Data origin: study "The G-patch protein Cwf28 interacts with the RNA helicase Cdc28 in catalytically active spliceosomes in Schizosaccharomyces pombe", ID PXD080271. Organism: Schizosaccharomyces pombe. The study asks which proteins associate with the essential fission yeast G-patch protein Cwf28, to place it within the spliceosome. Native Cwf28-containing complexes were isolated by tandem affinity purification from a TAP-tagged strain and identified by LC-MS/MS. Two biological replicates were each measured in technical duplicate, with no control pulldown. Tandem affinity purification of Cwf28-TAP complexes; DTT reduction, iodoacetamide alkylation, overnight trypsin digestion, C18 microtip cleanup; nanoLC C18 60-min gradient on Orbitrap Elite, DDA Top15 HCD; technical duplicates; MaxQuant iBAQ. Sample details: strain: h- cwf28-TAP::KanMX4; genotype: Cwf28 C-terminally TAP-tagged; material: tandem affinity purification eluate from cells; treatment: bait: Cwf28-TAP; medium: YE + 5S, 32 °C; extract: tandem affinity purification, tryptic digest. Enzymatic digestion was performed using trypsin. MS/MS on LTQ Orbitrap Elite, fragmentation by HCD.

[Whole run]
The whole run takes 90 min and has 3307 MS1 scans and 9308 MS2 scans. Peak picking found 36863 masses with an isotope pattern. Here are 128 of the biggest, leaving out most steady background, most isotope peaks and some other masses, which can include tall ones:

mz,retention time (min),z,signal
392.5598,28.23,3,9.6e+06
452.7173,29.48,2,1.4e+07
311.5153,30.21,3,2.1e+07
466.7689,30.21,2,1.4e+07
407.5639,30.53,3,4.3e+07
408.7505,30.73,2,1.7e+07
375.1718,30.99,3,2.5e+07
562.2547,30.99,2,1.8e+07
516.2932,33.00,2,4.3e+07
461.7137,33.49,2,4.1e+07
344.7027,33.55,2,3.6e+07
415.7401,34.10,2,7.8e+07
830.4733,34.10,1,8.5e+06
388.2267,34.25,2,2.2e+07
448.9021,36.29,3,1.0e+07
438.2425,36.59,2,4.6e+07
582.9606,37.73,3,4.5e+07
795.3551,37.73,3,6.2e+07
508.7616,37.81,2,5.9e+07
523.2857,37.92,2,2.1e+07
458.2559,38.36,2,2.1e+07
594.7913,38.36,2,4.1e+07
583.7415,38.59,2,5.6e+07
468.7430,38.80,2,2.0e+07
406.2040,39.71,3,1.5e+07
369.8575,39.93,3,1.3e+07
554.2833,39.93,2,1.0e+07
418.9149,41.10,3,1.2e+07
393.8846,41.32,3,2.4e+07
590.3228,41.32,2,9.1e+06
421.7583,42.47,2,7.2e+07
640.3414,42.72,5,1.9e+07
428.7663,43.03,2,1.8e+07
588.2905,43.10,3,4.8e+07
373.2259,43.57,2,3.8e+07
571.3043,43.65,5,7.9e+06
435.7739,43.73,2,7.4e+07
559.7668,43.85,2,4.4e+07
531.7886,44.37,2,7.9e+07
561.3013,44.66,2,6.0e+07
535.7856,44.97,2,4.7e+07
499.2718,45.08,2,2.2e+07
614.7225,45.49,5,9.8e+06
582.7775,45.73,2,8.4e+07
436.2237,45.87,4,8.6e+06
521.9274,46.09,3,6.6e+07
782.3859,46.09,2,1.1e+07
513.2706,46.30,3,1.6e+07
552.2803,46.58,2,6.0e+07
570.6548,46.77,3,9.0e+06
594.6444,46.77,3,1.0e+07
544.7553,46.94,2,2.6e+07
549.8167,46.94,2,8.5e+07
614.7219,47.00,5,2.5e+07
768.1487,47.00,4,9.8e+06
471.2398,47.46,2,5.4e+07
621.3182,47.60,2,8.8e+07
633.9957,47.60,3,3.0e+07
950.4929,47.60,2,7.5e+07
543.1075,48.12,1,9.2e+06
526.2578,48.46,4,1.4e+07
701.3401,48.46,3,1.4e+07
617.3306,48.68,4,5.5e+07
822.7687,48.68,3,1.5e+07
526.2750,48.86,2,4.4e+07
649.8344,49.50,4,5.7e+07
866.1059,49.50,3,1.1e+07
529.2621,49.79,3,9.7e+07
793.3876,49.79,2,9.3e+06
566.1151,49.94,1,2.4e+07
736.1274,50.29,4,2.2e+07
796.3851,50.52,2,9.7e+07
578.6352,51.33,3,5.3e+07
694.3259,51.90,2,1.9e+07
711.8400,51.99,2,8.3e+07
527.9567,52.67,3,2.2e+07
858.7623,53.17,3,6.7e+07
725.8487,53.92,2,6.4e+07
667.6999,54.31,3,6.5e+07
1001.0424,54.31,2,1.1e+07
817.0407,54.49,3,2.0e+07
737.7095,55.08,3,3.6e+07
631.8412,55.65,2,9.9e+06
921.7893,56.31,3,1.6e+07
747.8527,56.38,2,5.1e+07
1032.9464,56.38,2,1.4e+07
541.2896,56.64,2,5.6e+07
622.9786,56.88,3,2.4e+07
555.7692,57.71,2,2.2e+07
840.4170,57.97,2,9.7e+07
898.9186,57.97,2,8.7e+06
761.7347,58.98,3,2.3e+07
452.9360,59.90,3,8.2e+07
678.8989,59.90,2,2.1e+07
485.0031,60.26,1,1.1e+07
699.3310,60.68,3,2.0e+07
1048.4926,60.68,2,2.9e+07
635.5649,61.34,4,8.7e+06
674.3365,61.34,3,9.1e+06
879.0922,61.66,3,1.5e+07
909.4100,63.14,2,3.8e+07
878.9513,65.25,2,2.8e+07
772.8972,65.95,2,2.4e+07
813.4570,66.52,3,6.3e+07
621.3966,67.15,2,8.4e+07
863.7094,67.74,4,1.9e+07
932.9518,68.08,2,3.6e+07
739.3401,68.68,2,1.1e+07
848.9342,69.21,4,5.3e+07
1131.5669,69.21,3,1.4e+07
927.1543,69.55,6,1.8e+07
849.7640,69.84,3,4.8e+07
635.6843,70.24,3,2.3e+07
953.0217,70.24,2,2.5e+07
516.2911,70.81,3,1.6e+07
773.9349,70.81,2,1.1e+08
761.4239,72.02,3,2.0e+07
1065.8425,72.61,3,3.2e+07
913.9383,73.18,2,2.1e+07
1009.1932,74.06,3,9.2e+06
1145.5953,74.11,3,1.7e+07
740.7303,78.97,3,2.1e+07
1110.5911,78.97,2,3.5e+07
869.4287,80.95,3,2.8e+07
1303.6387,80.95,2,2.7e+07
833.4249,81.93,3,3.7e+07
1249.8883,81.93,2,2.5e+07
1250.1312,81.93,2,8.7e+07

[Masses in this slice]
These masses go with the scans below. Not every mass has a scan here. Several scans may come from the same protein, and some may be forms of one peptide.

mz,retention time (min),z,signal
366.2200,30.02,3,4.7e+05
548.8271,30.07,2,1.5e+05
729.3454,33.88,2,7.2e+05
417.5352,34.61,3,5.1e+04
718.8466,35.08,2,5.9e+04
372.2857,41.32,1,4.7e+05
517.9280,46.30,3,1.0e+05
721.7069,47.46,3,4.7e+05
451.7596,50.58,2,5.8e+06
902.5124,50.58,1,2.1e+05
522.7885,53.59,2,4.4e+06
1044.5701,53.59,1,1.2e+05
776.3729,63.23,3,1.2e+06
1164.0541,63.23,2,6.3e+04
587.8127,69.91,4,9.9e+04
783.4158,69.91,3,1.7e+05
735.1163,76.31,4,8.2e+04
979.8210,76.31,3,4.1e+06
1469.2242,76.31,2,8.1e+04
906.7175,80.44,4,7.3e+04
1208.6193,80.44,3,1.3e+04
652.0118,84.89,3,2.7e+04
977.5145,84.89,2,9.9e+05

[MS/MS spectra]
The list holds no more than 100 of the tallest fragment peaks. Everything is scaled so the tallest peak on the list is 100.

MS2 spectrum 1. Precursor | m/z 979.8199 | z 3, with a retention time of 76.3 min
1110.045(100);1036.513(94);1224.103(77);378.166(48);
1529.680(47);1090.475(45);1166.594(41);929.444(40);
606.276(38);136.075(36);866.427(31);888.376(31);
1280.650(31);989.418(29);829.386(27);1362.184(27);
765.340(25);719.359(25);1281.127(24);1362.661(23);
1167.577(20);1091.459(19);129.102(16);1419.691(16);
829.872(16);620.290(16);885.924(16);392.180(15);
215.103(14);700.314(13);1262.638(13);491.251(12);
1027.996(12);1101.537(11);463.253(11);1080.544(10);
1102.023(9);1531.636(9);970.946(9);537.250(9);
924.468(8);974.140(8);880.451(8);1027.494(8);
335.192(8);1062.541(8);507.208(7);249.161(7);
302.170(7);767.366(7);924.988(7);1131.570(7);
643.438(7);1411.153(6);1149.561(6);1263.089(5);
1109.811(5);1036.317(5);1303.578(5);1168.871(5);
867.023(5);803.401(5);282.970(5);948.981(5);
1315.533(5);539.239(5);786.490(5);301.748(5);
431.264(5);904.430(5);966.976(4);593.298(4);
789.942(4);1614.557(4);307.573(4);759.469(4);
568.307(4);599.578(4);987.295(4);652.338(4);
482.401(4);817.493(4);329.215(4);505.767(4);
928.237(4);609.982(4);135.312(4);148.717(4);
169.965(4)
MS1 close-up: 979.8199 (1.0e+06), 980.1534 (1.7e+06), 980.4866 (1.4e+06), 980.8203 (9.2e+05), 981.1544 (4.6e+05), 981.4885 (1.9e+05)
Fragment annotation: 129.102 (y1-H2O); 136.075 (immonium Y); 215.103 (b2); 302.170 (LTS internal); 329.215 (SLK internal); 335.192 (y3); 378.166 (b3); 392.180 (DYL internal); 463.253 (a4); 491.251 (b4); 507.208 (DYLD internal); 537.250 (y5); 606.276 (b5); 700.314 (y6); 719.359 (b6); 765.340 (y14^2); 829.386 (y15^2); 866.427 (b7); 885.924 (y16^2); 888.376 (y8); 929.444 (y17^2); 974.140 (p-NH3^3); 989.418 (y9); 1027.494 (y19-H2O^2); 1027.996 (y19-NH3^2); 1036.513 (y19^2); 1062.541 (b9-H2O); 1080.544 (b9); 1090.475 (y10); 1101.537 (y20-NH3^2); 1110.045 (y20^2); 1166.594 (y21^2); 1167.577 (b10); 1224.103 (y22^2); 1280.650 (y23^2); 1303.578 (y12); 1362.184 (y24^2); 1419.691 (y25^2); 1529.680 (y14)
First choice: VDYLDLFLTSLKPENVTTGMYSDTSK 0.99

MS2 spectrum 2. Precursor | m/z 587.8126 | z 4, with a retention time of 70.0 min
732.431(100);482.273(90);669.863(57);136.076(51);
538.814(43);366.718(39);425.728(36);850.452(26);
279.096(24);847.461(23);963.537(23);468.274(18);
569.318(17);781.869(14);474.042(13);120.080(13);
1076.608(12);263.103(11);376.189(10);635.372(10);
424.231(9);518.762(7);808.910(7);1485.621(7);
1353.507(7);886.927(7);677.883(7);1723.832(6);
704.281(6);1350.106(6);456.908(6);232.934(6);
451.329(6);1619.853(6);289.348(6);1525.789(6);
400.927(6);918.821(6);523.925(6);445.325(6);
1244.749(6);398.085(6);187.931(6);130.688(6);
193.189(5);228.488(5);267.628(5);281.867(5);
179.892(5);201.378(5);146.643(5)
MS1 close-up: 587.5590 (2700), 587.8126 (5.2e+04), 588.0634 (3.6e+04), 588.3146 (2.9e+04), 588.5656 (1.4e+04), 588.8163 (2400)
Fragment annotation: 120.080 (immonium F); 136.076 (immonium Y); 263.103 (FD internal); 279.096 (DY internal); 366.718 (y6^2); 376.189 (LFD internal); 424.231 (y7^2); 425.728 (b7^2); 482.273 (b8^2); 538.814 (b9^2); 635.372 (y5); 669.863 (b11^2); 732.431 (y6); 808.910 (b13^2); 847.461 (y7); 850.452 (b7); 963.537 (b8); 1076.608 (b9)
First choice: THRLDLNILFDYDPDLFLK 0.90

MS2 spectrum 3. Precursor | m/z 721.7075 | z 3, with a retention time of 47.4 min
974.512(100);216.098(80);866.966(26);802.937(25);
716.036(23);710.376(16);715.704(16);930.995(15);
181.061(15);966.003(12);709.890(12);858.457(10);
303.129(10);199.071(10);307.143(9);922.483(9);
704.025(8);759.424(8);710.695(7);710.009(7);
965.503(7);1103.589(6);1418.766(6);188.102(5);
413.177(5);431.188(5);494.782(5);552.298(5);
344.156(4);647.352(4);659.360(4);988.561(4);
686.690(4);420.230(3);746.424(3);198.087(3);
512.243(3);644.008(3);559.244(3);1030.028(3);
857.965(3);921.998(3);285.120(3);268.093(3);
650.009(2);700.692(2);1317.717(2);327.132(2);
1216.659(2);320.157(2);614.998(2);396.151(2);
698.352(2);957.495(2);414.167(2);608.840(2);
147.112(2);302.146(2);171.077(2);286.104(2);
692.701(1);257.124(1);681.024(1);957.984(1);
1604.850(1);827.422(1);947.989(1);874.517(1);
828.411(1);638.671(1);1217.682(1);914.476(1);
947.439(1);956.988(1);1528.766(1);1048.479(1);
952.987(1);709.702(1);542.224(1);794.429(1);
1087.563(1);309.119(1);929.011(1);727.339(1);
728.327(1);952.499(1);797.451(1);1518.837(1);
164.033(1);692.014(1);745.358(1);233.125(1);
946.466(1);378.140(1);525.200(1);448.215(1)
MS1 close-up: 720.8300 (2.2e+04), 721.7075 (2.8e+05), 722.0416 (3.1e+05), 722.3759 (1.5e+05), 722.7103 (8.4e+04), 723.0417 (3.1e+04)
Fragment annotation: 147.112 (y1); 188.102 (a2); 198.087 (b2-H2O); 199.071 (b2-NH3); 216.098 (b2); 257.124 (QQ internal); 285.120 (b3-H2O); 286.104 (b3-NH3); 303.129 (b3); 307.143 (y2); 344.156 (QSQ internal); 413.177 (b4-H2O); 414.167 (b4-NH3); 420.230 (y3); 431.188 (b4); 494.782 (y8^2); 542.224 (b5-NH3); 552.298 (y9^2); 559.244 (b5); 608.840 (y10^2); 647.352 (y5); 650.009 (y17^3); 659.360 (y11^2); 709.890 (y12^2); 715.704 (p-H2O^3); 716.036 (p-NH3^3); 727.339 (b7-H2O); 728.327 (b7-NH3); 746.424 (y6); 759.424 (y13^2); 794.429 (y14-NH3^2); 802.937 (y14^2); 857.965 (y15-H2O^2); 858.457 (y15-NH3^2); 866.966 (y15^2); 874.517 (y7); 921.998 (y16-H2O^2); 922.483 (y16-NH3^2); 930.995 (y16^2); 947.439 (b9); 965.503 (y17-H2O^2); 966.003 (y17-NH3^2); 974.512 (y17^2); 988.561 (y8); 1030.028 (y18-NH3^2); 1103.589 (y9); 1216.659 (y10); 1317.717 (y11); 1418.766 (y12); 1604.850 (y14)
First choice: SQSQQSVTTIDNKVNLLC[Carbamidomethyl]K 0.99

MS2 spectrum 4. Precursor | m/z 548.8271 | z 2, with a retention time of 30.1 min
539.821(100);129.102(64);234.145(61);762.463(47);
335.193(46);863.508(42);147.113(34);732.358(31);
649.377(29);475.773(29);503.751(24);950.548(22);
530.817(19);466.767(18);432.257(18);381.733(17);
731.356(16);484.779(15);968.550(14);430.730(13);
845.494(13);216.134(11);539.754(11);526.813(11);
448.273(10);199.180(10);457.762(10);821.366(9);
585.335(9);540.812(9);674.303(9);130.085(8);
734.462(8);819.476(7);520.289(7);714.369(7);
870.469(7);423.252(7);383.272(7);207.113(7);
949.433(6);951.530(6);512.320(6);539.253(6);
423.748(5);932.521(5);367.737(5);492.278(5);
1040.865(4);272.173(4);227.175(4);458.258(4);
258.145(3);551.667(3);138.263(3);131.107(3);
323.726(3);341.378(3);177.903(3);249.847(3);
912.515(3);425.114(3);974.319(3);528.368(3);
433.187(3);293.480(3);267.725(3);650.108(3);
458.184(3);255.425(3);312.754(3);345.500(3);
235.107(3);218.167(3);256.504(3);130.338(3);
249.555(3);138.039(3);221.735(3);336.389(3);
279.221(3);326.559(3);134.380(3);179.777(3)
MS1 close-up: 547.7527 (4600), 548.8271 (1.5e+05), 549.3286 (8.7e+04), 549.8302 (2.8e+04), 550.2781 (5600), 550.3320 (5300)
Fragment annotation: 129.102 (y1-H2O); 130.085 (y1-NH3); 147.113 (y1); 199.180 (a2); 216.134 (y2-H2O); 227.175 (b2); 234.145 (y2); 335.193 (y3); 381.733 (b6^2); 383.272 (b3); 423.252 (b7-H2O^2); 423.748 (b7-NH3^2); 432.257 (b7^2); 448.273 (y4); 466.767 (b8-H2O^2); 475.773 (b8^2); 492.278 (y8^2); 512.320 (b4); 539.821 (p-H2O^2); 585.335 (y5); 649.377 (b5); 714.369 (y6); 734.462 (a6); 762.463 (b6); 845.494 (b7-H2O); 863.508 (b7); 870.469 (y7); 932.521 (b8-H2O); 950.548 (b8)
First choice: IIREHLTSK 0.99

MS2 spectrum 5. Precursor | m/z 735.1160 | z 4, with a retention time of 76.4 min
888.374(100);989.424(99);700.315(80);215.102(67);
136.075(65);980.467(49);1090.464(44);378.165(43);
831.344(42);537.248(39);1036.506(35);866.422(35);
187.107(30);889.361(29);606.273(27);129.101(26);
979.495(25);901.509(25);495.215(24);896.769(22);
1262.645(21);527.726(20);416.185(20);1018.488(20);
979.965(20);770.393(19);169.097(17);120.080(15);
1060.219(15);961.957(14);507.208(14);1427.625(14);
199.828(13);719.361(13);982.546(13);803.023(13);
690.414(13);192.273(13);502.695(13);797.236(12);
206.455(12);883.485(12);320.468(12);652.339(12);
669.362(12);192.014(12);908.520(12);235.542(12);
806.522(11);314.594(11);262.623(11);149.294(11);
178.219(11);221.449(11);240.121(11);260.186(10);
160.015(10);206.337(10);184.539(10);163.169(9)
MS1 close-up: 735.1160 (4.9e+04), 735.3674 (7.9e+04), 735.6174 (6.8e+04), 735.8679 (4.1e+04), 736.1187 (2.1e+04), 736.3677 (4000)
Same neutral mass as scan 1, in a different charge state and at about the same time. Shared peaks include scan 1's b6, b7, y5, y6, y8, y9, y10 and y19^2.
Fragment annotation: 120.080 (immonium F); 129.101 (y1-H2O); 136.075 (immonium Y); 187.107 (a2); 215.102 (b2); 378.165 (b3); 416.185 (y7^2); 495.215 (y9^2); 507.208 (DYLD internal); 537.248 (y5); 606.273 (b5); 700.315 (y6); 719.361 (b6); 831.344 (y7); 866.422 (b7); 888.374 (y8); 979.495 (b8); 979.965 (y18^2); 989.424 (y9); 1036.506 (y19^2); 1090.464 (y10); 1262.645 (b11-H2O)
First choice: VDYLDLFLTSLKPENVTTGMYSDTSK 0.90

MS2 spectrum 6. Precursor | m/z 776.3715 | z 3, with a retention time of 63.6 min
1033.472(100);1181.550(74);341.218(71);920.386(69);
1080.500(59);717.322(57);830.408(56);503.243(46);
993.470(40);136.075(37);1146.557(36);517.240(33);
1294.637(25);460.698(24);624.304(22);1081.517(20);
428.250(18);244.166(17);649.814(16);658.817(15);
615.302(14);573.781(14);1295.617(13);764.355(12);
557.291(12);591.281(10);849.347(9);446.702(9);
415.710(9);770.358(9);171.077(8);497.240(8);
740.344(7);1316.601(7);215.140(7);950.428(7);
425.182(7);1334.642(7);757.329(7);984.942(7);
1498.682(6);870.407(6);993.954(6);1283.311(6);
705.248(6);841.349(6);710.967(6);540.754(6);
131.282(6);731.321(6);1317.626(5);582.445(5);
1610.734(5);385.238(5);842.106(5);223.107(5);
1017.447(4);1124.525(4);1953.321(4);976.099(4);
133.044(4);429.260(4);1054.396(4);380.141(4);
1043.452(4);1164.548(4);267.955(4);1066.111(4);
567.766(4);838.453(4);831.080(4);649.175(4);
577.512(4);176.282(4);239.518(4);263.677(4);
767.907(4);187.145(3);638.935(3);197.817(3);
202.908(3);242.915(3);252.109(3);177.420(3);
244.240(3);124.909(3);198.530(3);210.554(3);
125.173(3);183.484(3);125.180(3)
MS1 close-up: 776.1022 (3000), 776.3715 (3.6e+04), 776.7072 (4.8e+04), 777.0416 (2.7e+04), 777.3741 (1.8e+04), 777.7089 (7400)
Fragment annotation: 133.044 (immonium C(cam)); 136.075 (immonium Y); 187.145 (IT-CO internal); 215.140 (IT internal); 244.166 (y2); 341.218 (y3); 415.710 (y7^2); 425.182 (b7^2); 428.250 (y4); 460.698 (b8^2); 497.240 (y8^2); 517.240 (b9^2); 540.754 (y9^2); 557.291 (y5); 573.781 (b10^2); 591.281 (y10^2); 615.302 (b11-H2O^2); 624.304 (b11^2); 658.817 (b12-H2O^2); 717.322 (y6); 740.344 (b13-H2O^2); 830.408 (y7); 849.347 (b7); 920.386 (b8); 950.428 (b16^2); 984.942 (b17-H2O^2); 993.470 (y8); 993.954 (b17^2); 1033.472 (b9); 1080.500 (y9); 1146.557 (b10); 1181.550 (y10); 1294.637 (y11); 1334.642 (b12)
First choice: YGDTHFQAIITSYLC[Carbamidomethyl]ESPPK 0.99

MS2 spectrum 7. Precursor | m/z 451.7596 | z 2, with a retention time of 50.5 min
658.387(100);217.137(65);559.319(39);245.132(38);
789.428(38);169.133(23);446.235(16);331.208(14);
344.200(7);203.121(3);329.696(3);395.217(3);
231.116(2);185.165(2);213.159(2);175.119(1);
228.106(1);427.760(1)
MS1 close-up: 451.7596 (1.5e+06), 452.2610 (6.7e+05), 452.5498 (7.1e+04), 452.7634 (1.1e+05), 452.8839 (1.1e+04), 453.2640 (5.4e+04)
Fragment annotation: 175.119 (y1); 185.165 (VL-CO internal); 203.121 (MV-CO internal); 213.159 (VL internal); 217.137 (a2); 231.116 (MV internal); 245.132 (b2); 329.696 (y6^2); 331.208 (y3); 344.200 (b3); 395.217 (y7^2); 446.235 (y4); 559.319 (y5); 658.387 (y6); 789.428 (y7)
First choice: IMVLDGVR 0.99

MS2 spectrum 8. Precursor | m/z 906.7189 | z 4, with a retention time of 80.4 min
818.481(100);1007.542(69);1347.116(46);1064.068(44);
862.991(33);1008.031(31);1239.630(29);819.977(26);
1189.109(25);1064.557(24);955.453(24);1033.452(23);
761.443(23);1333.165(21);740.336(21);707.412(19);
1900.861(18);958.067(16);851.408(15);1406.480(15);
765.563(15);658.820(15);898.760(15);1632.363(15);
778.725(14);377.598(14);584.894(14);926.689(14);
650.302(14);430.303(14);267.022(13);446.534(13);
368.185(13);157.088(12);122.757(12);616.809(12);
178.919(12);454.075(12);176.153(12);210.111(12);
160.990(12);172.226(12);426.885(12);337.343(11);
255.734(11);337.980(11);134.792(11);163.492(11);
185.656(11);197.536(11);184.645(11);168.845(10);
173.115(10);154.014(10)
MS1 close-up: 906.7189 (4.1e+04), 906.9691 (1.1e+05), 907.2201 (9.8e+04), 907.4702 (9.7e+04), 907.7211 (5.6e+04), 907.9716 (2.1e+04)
Against scan 6, the neutral mass is about 1296.75 Da heavier. Moved by the same mass, divided by the ion's charge: that scan's y7^2 to 1064.068 (y20^2 here), y9^2 to 1189.109 (y22^2 here), y10^2 to 1239.630 (y23^2 here).
Fragment annotation: 430.303 (y4); 658.820 (b12-H2O^2); 740.336 (b13-H2O^2); 761.443 (y7); 818.481 (y8); 862.991 (y17^2); 1007.542 (y19^2); 1033.452 (b18-H2O^2); 1064.068 (y20^2); 1189.109 (y22^2); 1239.630 (y23^2); 1347.116 (b24^2)
First choice: YGDTHFQAIITSYLC[Carbamidomethyl]ESPPKIEAALGMISGLIK 0.60

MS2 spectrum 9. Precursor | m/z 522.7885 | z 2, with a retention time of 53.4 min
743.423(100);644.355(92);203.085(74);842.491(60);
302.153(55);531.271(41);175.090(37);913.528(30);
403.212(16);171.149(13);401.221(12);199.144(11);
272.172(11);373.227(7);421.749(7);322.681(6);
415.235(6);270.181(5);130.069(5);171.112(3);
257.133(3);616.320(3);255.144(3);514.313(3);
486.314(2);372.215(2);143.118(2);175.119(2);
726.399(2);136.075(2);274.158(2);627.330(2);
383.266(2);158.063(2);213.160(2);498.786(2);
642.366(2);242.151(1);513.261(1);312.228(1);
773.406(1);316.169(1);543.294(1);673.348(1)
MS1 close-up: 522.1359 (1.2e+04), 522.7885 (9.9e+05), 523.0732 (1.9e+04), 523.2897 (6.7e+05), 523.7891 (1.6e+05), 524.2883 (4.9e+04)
Fragment annotation: 143.118 (AV-CO internal); 171.112 (AV internal); 171.149 (VV-CO internal); 175.090 (a2); 175.119 (y1); 199.144 (VV internal); 203.085 (b2); 213.160 (VL internal); 242.151 (LQ internal); 255.144 (y2-NH3); 270.181 (AVV internal); 272.172 (y2); 274.158 (a3); 302.153 (b3); 312.228 (VVL internal); 322.681 (y5^2); 372.215 (y6^2); 373.227 (a4); 383.266 (AVVL internal); 401.221 (b4); 403.212 (y3); 421.749 (y7^2); 513.261 (y4-H2O); 531.271 (y4); 627.330 (y5-NH3); 642.366 (b6); 644.355 (y5); 726.399 (y6-NH3); 743.423 (y6); 773.406 (b7); 842.491 (y7); 913.528 (y8)
First choice: MAVVLQMPR 0.99

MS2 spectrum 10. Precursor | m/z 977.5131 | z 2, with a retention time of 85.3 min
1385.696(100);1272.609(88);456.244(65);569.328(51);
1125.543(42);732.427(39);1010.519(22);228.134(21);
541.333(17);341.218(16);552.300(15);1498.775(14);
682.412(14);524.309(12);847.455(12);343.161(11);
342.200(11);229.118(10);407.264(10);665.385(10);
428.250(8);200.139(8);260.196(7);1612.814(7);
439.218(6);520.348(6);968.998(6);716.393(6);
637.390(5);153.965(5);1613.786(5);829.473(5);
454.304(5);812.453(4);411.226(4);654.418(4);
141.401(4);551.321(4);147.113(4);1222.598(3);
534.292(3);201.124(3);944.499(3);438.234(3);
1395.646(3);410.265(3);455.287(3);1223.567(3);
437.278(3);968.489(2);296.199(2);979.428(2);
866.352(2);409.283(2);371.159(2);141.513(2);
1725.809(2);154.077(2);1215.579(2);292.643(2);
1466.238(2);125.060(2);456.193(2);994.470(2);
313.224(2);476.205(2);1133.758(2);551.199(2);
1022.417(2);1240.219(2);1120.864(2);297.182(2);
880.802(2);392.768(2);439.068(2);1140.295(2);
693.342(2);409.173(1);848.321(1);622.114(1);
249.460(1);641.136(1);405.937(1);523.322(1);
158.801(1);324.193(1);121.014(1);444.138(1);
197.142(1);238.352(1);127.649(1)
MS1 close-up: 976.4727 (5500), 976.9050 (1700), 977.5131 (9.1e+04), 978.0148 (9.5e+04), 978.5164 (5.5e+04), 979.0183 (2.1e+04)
Compared with scan 2, the neutral mass is about 394.21 Da lighter. The peaks in common include that scan's y6 and y7. Moved by the same mass: that scan's b7 to 456.244 (b4 here), b8 to 569.328 (b5 here), b9 to 682.412 (b6 here).
Fragment annotation: 147.113 (y1); 200.139 (LN-CO internal); 201.124 (a2); 228.134 (LN internal); 229.118 (b2); 260.196 (y2); 324.193 (b3-H2O); 341.218 (LNI internal); 342.200 (b3); 343.161 (DLN internal); 407.264 (y3); 428.250 (a4); 438.234 (b4-H2O); 439.218 (b4-NH3); 454.304 (LNIL internal); 456.244 (b4); 520.348 (y4); 541.333 (a5); 551.321 (b5-H2O); 552.300 (b5-NH3); 569.328 (b5); 654.418 (a6); 665.385 (b6-NH3); 682.412 (b6); 732.427 (y6); 812.453 (b7-NH3); 829.473 (b7); 847.455 (y7); 944.499 (b8); 968.998 (p-NH3^2); 1010.519 (y8); 1125.543 (y9); 1222.598 (b10); 1272.609 (y10); 1385.696 (y11); 1498.775 (y12); 1612.814 (y13)
First choice: LDLNILFDYDPDLFLK 0.99

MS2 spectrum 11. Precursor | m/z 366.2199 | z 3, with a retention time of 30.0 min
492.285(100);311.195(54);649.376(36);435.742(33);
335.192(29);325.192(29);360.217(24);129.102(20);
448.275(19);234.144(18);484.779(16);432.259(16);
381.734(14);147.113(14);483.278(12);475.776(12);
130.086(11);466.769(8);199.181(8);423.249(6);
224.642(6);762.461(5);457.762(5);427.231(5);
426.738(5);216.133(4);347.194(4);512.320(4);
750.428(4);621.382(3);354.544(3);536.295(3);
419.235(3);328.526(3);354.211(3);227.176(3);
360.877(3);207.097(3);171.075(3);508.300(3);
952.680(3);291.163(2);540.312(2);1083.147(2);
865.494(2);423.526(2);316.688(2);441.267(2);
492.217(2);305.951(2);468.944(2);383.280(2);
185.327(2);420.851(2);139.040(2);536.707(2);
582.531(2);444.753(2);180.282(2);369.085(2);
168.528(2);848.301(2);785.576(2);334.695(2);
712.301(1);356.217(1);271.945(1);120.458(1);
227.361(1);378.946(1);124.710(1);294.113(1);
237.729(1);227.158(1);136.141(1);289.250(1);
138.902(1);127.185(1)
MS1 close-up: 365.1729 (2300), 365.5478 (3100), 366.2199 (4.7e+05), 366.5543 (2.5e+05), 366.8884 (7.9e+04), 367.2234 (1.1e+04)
Same neutral mass as scan 4, at another charge and at about the same time. The peaks in common include scan 4's b6^2, b7^2, b8^2, y1, y2, y3, y4 and y8^2.
Fragment annotation: 129.102 (y1-H2O); 130.086 (y1-NH3); 147.113 (y1); 199.181 (a2); 216.133 (y2-H2O); 224.642 (y4^2); 227.176 (b2); 234.144 (y2); 325.192 (b5^2); 328.526 (y8^3); 335.192 (y3); 360.217 (p-H2O^3); 381.734 (b6^2); 383.280 (b3); 423.249 (b7-H2O^2); 426.738 (y7-H2O^2); 427.231 (y7-NH3^2); 432.259 (b7^2); 435.742 (y7^2); 448.275 (y4); 466.769 (b8-H2O^2); 475.776 (b8^2); 483.278 (y8-H2O^2); 492.285 (y8^2); 512.320 (b4); 536.295 (IREH internal); 621.382 (a5); 649.376 (b5); 762.461 (b6)
First choice: IIREHLTSK 0.99

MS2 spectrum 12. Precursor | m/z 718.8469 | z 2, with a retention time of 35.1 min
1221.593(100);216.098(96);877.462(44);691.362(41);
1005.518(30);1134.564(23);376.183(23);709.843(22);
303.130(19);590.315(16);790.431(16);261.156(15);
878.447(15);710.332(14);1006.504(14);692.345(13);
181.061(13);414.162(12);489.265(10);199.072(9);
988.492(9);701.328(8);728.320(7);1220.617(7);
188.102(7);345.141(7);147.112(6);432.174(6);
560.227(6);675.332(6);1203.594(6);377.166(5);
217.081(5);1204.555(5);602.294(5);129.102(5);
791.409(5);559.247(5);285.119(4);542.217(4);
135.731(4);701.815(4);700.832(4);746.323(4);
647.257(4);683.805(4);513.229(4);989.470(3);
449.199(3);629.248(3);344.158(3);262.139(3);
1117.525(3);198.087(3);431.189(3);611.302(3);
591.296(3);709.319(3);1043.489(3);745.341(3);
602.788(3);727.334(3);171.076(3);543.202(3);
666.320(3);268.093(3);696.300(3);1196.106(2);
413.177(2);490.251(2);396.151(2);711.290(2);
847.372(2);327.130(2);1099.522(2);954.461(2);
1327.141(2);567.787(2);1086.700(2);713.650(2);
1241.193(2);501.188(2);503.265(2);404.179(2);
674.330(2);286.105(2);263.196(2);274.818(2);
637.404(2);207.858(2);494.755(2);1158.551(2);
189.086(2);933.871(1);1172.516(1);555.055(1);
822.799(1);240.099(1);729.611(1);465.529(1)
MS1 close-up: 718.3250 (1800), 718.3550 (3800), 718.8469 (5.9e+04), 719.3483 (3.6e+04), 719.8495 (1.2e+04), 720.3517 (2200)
Relative to scan 3, this peptide measures about 726.42 Da lighter. Shared peaks include scan 3's b2, b3, b4 and y1. Shifted by that mass, divided by the ion's charge: scan 3's y16^2 to 567.787 (y10^2 here), y17^2 to 611.302 (y11^2 here).
Fragment annotation: 129.102 (y1-H2O); 147.112 (y1); 188.102 (a2); 189.086 (Q[Deamidated]S-CO internal); 198.087 (b2-H2O); 199.072 (b2-NH3); 216.098 (b2); 217.081 (Q[Deamidated]S internal); 261.156 (y2); 285.119 (b3-H2O); 286.105 (b3-NH3); 303.130 (b3); 327.130 (SQQ[Deamidated]-H2O internal); 344.158 (QSQ internal); 345.141 (SQQ[Deamidated] internal); 376.183 (y3); 413.177 (b4-H2O); 414.162 (b4-NH3); 431.189 (b4); 432.174 (SQQ[Deamidated]S internal); 489.265 (y4); 494.755 (y9-H2O^2); 542.217 (b5-H2O); 543.202 (b5-NH3); 560.227 (b5); 567.787 (y10^2); 590.315 (y5); 602.294 (y11-H2O^2); 602.788 (y11-NH3^2); 611.302 (y11^2); 629.248 (b6-H2O); 647.257 (b6); 666.320 (y12-H2O^2); 674.330 (y6-NH3); 675.332 (y12^2); 691.362 (y6); 709.843 (p-H2O^2); 710.332 (p-NH3^2); 728.320 (b7-H2O); 746.323 (b7); 790.431 (y7); 847.372 (b8); 877.462 (y8); 988.492 (y9-H2O); 989.470 (y9-NH3); 1006.504 (y9); 1043.489 (b10-H2O); 1117.525 (y10-NH3); 1134.564 (y10); 1203.594 (y11-H2O); 1221.593 (y11)
First choice: SQSQQ[Deamidated]SVTTIDNK 0.75 / SQSQ[Deamidated]QSVTTIDNK 0.20
The site of the modification is ambiguous.

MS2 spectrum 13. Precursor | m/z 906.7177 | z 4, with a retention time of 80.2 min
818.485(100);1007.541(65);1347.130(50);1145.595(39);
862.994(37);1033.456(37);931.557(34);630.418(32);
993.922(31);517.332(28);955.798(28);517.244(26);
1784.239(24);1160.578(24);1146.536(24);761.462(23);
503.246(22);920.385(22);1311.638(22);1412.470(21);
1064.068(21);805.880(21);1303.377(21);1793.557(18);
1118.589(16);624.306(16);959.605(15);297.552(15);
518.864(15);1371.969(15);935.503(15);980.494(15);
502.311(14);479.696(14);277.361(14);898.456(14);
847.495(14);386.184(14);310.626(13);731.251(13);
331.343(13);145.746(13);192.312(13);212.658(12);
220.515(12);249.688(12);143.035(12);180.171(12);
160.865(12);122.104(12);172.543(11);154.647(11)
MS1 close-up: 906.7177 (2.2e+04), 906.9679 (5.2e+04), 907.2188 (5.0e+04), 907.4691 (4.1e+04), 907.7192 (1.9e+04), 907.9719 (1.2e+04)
Against scan 6, the neutral mass is about 1296.75 Da heavier. Shared peaks include that scan's b8, b9, b9^2, b10 and b11^2. Shifted by that mass, divided by the ion's charge: scan 6's y7^2 to 1064.068 (y20^2 here), y8^2 to 1145.595 (y21^2 here).
Fragment annotation: 517.244 (b9^2); 517.332 (y5); 624.306 (b11^2); 630.418 (y6); 761.462 (y7); 805.880 (b14^2); 818.485 (y8); 862.994 (y17^2); 920.385 (b8); 931.557 (y9); 1007.541 (y19^2); 1033.456 (b9); 1064.068 (y20^2); 1145.595 (y21^2); 1146.536 (b10); 1311.638 (b23^2); 1347.130 (b24^2)
First choice: YGDTHFQAIITSYLC[Carbamidomethyl]ESPPKIEAALGMISGLIK 0.90

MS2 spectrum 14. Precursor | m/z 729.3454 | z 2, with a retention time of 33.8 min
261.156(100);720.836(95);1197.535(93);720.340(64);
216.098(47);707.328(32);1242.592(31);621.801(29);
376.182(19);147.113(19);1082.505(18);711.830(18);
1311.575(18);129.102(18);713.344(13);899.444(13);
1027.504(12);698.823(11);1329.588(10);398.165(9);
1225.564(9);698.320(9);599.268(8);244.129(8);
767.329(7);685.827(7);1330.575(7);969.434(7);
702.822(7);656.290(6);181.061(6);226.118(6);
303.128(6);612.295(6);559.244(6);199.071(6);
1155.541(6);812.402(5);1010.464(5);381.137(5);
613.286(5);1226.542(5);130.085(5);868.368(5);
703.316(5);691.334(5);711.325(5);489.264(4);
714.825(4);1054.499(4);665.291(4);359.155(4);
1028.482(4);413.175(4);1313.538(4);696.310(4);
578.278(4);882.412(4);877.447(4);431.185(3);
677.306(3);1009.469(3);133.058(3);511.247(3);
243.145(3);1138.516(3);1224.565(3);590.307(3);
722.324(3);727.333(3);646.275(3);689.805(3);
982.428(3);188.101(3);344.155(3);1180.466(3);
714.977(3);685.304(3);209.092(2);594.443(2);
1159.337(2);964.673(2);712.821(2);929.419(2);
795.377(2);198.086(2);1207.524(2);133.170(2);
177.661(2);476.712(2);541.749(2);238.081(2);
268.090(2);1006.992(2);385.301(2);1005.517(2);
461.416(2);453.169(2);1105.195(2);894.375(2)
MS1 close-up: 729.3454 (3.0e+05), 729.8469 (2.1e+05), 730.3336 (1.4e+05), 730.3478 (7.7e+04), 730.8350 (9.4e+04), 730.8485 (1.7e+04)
Fragment annotation: none
First choice: not identified

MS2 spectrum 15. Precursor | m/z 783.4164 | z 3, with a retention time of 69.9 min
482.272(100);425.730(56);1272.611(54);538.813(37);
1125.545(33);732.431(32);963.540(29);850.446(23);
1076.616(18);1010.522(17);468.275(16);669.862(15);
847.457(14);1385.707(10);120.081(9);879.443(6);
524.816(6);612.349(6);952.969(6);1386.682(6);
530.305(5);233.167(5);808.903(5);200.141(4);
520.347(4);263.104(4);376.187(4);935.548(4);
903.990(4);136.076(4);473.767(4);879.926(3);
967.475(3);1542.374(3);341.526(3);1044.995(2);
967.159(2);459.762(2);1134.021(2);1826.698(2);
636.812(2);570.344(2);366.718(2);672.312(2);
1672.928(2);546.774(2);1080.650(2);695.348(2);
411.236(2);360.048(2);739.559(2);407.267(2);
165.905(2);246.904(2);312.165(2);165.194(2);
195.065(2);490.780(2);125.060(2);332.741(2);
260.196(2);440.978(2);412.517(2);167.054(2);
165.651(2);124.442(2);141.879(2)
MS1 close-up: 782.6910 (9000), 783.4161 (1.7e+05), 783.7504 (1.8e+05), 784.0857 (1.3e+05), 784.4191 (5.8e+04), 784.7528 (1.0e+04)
Same neutral mass as scan 2, at another charge and at about the same time. The peaks in common include scan 2's b8^2, b9, b9^2, b11^2, b13^2, y6, y6^2 and y7.
Fragment annotation: 120.081 (immonium F); 136.076 (immonium Y); 260.196 (y2); 263.104 (FD internal); 312.165 (b5^2); 366.718 (y6^2); 376.187 (LFD internal); 407.267 (y3); 425.730 (b7^2); 482.272 (b8^2); 520.347 (y4); 530.305 (b9-NH3^2); 538.813 (b9^2); 612.349 (b10^2); 636.812 (y10^2); 669.862 (b11^2); 732.431 (y6); 808.903 (b13^2); 847.457 (y7); 850.446 (b7); 935.548 (a8); 963.540 (b8); 1010.522 (y8); 1076.616 (b9); 1125.545 (y9); 1272.611 (y10); 1385.707 (y11)
First choice: THRLDLNILFDYDPDLFLK 0.99

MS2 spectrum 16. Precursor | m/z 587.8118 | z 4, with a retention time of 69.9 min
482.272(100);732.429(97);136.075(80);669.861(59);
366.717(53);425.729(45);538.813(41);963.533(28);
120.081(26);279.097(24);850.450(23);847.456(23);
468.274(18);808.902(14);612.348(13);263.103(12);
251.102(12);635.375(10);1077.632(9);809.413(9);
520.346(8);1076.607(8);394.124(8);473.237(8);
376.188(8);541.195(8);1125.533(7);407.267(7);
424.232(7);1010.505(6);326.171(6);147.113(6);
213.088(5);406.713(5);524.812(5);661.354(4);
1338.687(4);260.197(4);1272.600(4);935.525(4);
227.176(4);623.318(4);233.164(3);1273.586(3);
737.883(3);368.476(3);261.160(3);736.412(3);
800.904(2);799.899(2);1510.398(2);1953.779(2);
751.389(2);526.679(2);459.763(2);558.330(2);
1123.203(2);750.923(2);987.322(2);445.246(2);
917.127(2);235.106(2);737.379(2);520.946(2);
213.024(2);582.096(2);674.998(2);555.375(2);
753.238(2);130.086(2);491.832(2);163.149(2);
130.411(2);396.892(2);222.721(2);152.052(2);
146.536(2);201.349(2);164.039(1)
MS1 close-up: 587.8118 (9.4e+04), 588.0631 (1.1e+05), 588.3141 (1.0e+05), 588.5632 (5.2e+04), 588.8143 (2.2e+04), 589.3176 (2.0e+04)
The same precursor as scan 2 and at about the same time. Shared peaks include that scan's b9^2, b11^2, b13^2, y5, y6, y6^2, y7 and y7^2.
Fragment annotation: 120.081 (immonium F); 130.086 (y1-NH3); 136.075 (immonium Y); 147.113 (y1); 213.088 (DP internal); 227.176 (IL internal); 233.164 (LF-CO internal); 235.106 (FD-CO internal); 251.102 (DY-CO internal); 260.197 (y2); 261.160 (LF internal); 263.103 (FD internal); 279.097 (DY internal); 326.171 (PDL internal); 366.717 (y6^2); 376.188 (LFD internal); 394.124 (DYD internal); 407.267 (y3); 424.232 (y7^2); 425.729 (b7^2); 473.237 (PDLF internal); 482.272 (b8^2); 520.346 (y4); 538.813 (b9^2); 541.195 (FDYD internal); 612.348 (b10^2); 623.318 (b5); 635.375 (y5); 661.354 (b11-NH3^2); 669.861 (b11^2); 732.429 (y6); 736.412 (b6); 751.389 (b12^2); 799.899 (b13-H2O^2); 808.902 (b13^2); 847.456 (y7); 850.450 (b7); 963.533 (b8); 1010.505 (y8); 1076.607 (b9); 1125.533 (y9); 1272.600 (y10)
First choice: THRLDLNILFDYDPDLFLK 0.99

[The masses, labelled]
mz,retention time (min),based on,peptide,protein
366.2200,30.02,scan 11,IIREHLTSK,elp1
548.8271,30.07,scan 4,IIREHLTSK,elp1
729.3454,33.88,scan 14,not assigned,-
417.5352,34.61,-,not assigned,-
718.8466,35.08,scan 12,SQSQQ[Deamidated]SVTTIDNK (site uncertain),elp1
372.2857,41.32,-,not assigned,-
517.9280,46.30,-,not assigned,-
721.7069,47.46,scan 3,SQSQQSVTTIDNKVNLLC[Carbamidomethyl]K,elp1
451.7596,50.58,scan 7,IMVLDGVR,elp1
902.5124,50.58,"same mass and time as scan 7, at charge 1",IMVLDGVR,elp1
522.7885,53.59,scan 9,MAVVLQMPR,elp1
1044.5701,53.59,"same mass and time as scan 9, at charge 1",MAVVLQMPR,elp1
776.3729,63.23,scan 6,YGDTHFQAIITSYLC[Carbamidomethyl]ESPPK,elp1
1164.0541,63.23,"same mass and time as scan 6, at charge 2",YGDTHFQAIITSYLC[Carbamidomethyl]ESPPK,elp1
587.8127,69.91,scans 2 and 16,THRLDLNILFDYDPDLFLK,elp1
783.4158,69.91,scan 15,THRLDLNILFDYDPDLFLK,elp1
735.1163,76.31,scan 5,VDYLDLFLTSLKPENVTTGMYSDTSK,elp1
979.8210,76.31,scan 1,VDYLDLFLTSLKPENVTTGMYSDTSK,elp1
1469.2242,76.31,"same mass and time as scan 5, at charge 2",VDYLDLFLTSLKPENVTTGMYSDTSK,elp1
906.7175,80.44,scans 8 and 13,YGDTHFQAIITSYLC[Carbamidomethyl]ESPPKIEAALGMISGLIK,elp1
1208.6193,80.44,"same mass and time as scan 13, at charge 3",YGDTHFQAIITSYLC[Carbamidomethyl]ESPPKIEAALGMISGLIK,elp1
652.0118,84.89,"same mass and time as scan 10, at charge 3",LDLNILFDYDPDLFLK,elp1
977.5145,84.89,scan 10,LDLNILFDYDPDLFLK,elp1

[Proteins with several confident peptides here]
- Scans 1, 2, 3, 4, 5, 6, 7, 9, 10, 11, 12, 13, 15 and 16: 10 peptides of Elongator complex protein 1 (elp1, O59704). These scans cover residues 655-663, 673-680, 697-715 and 727-813 of its 1253 residues. Scan 8 may belong here too.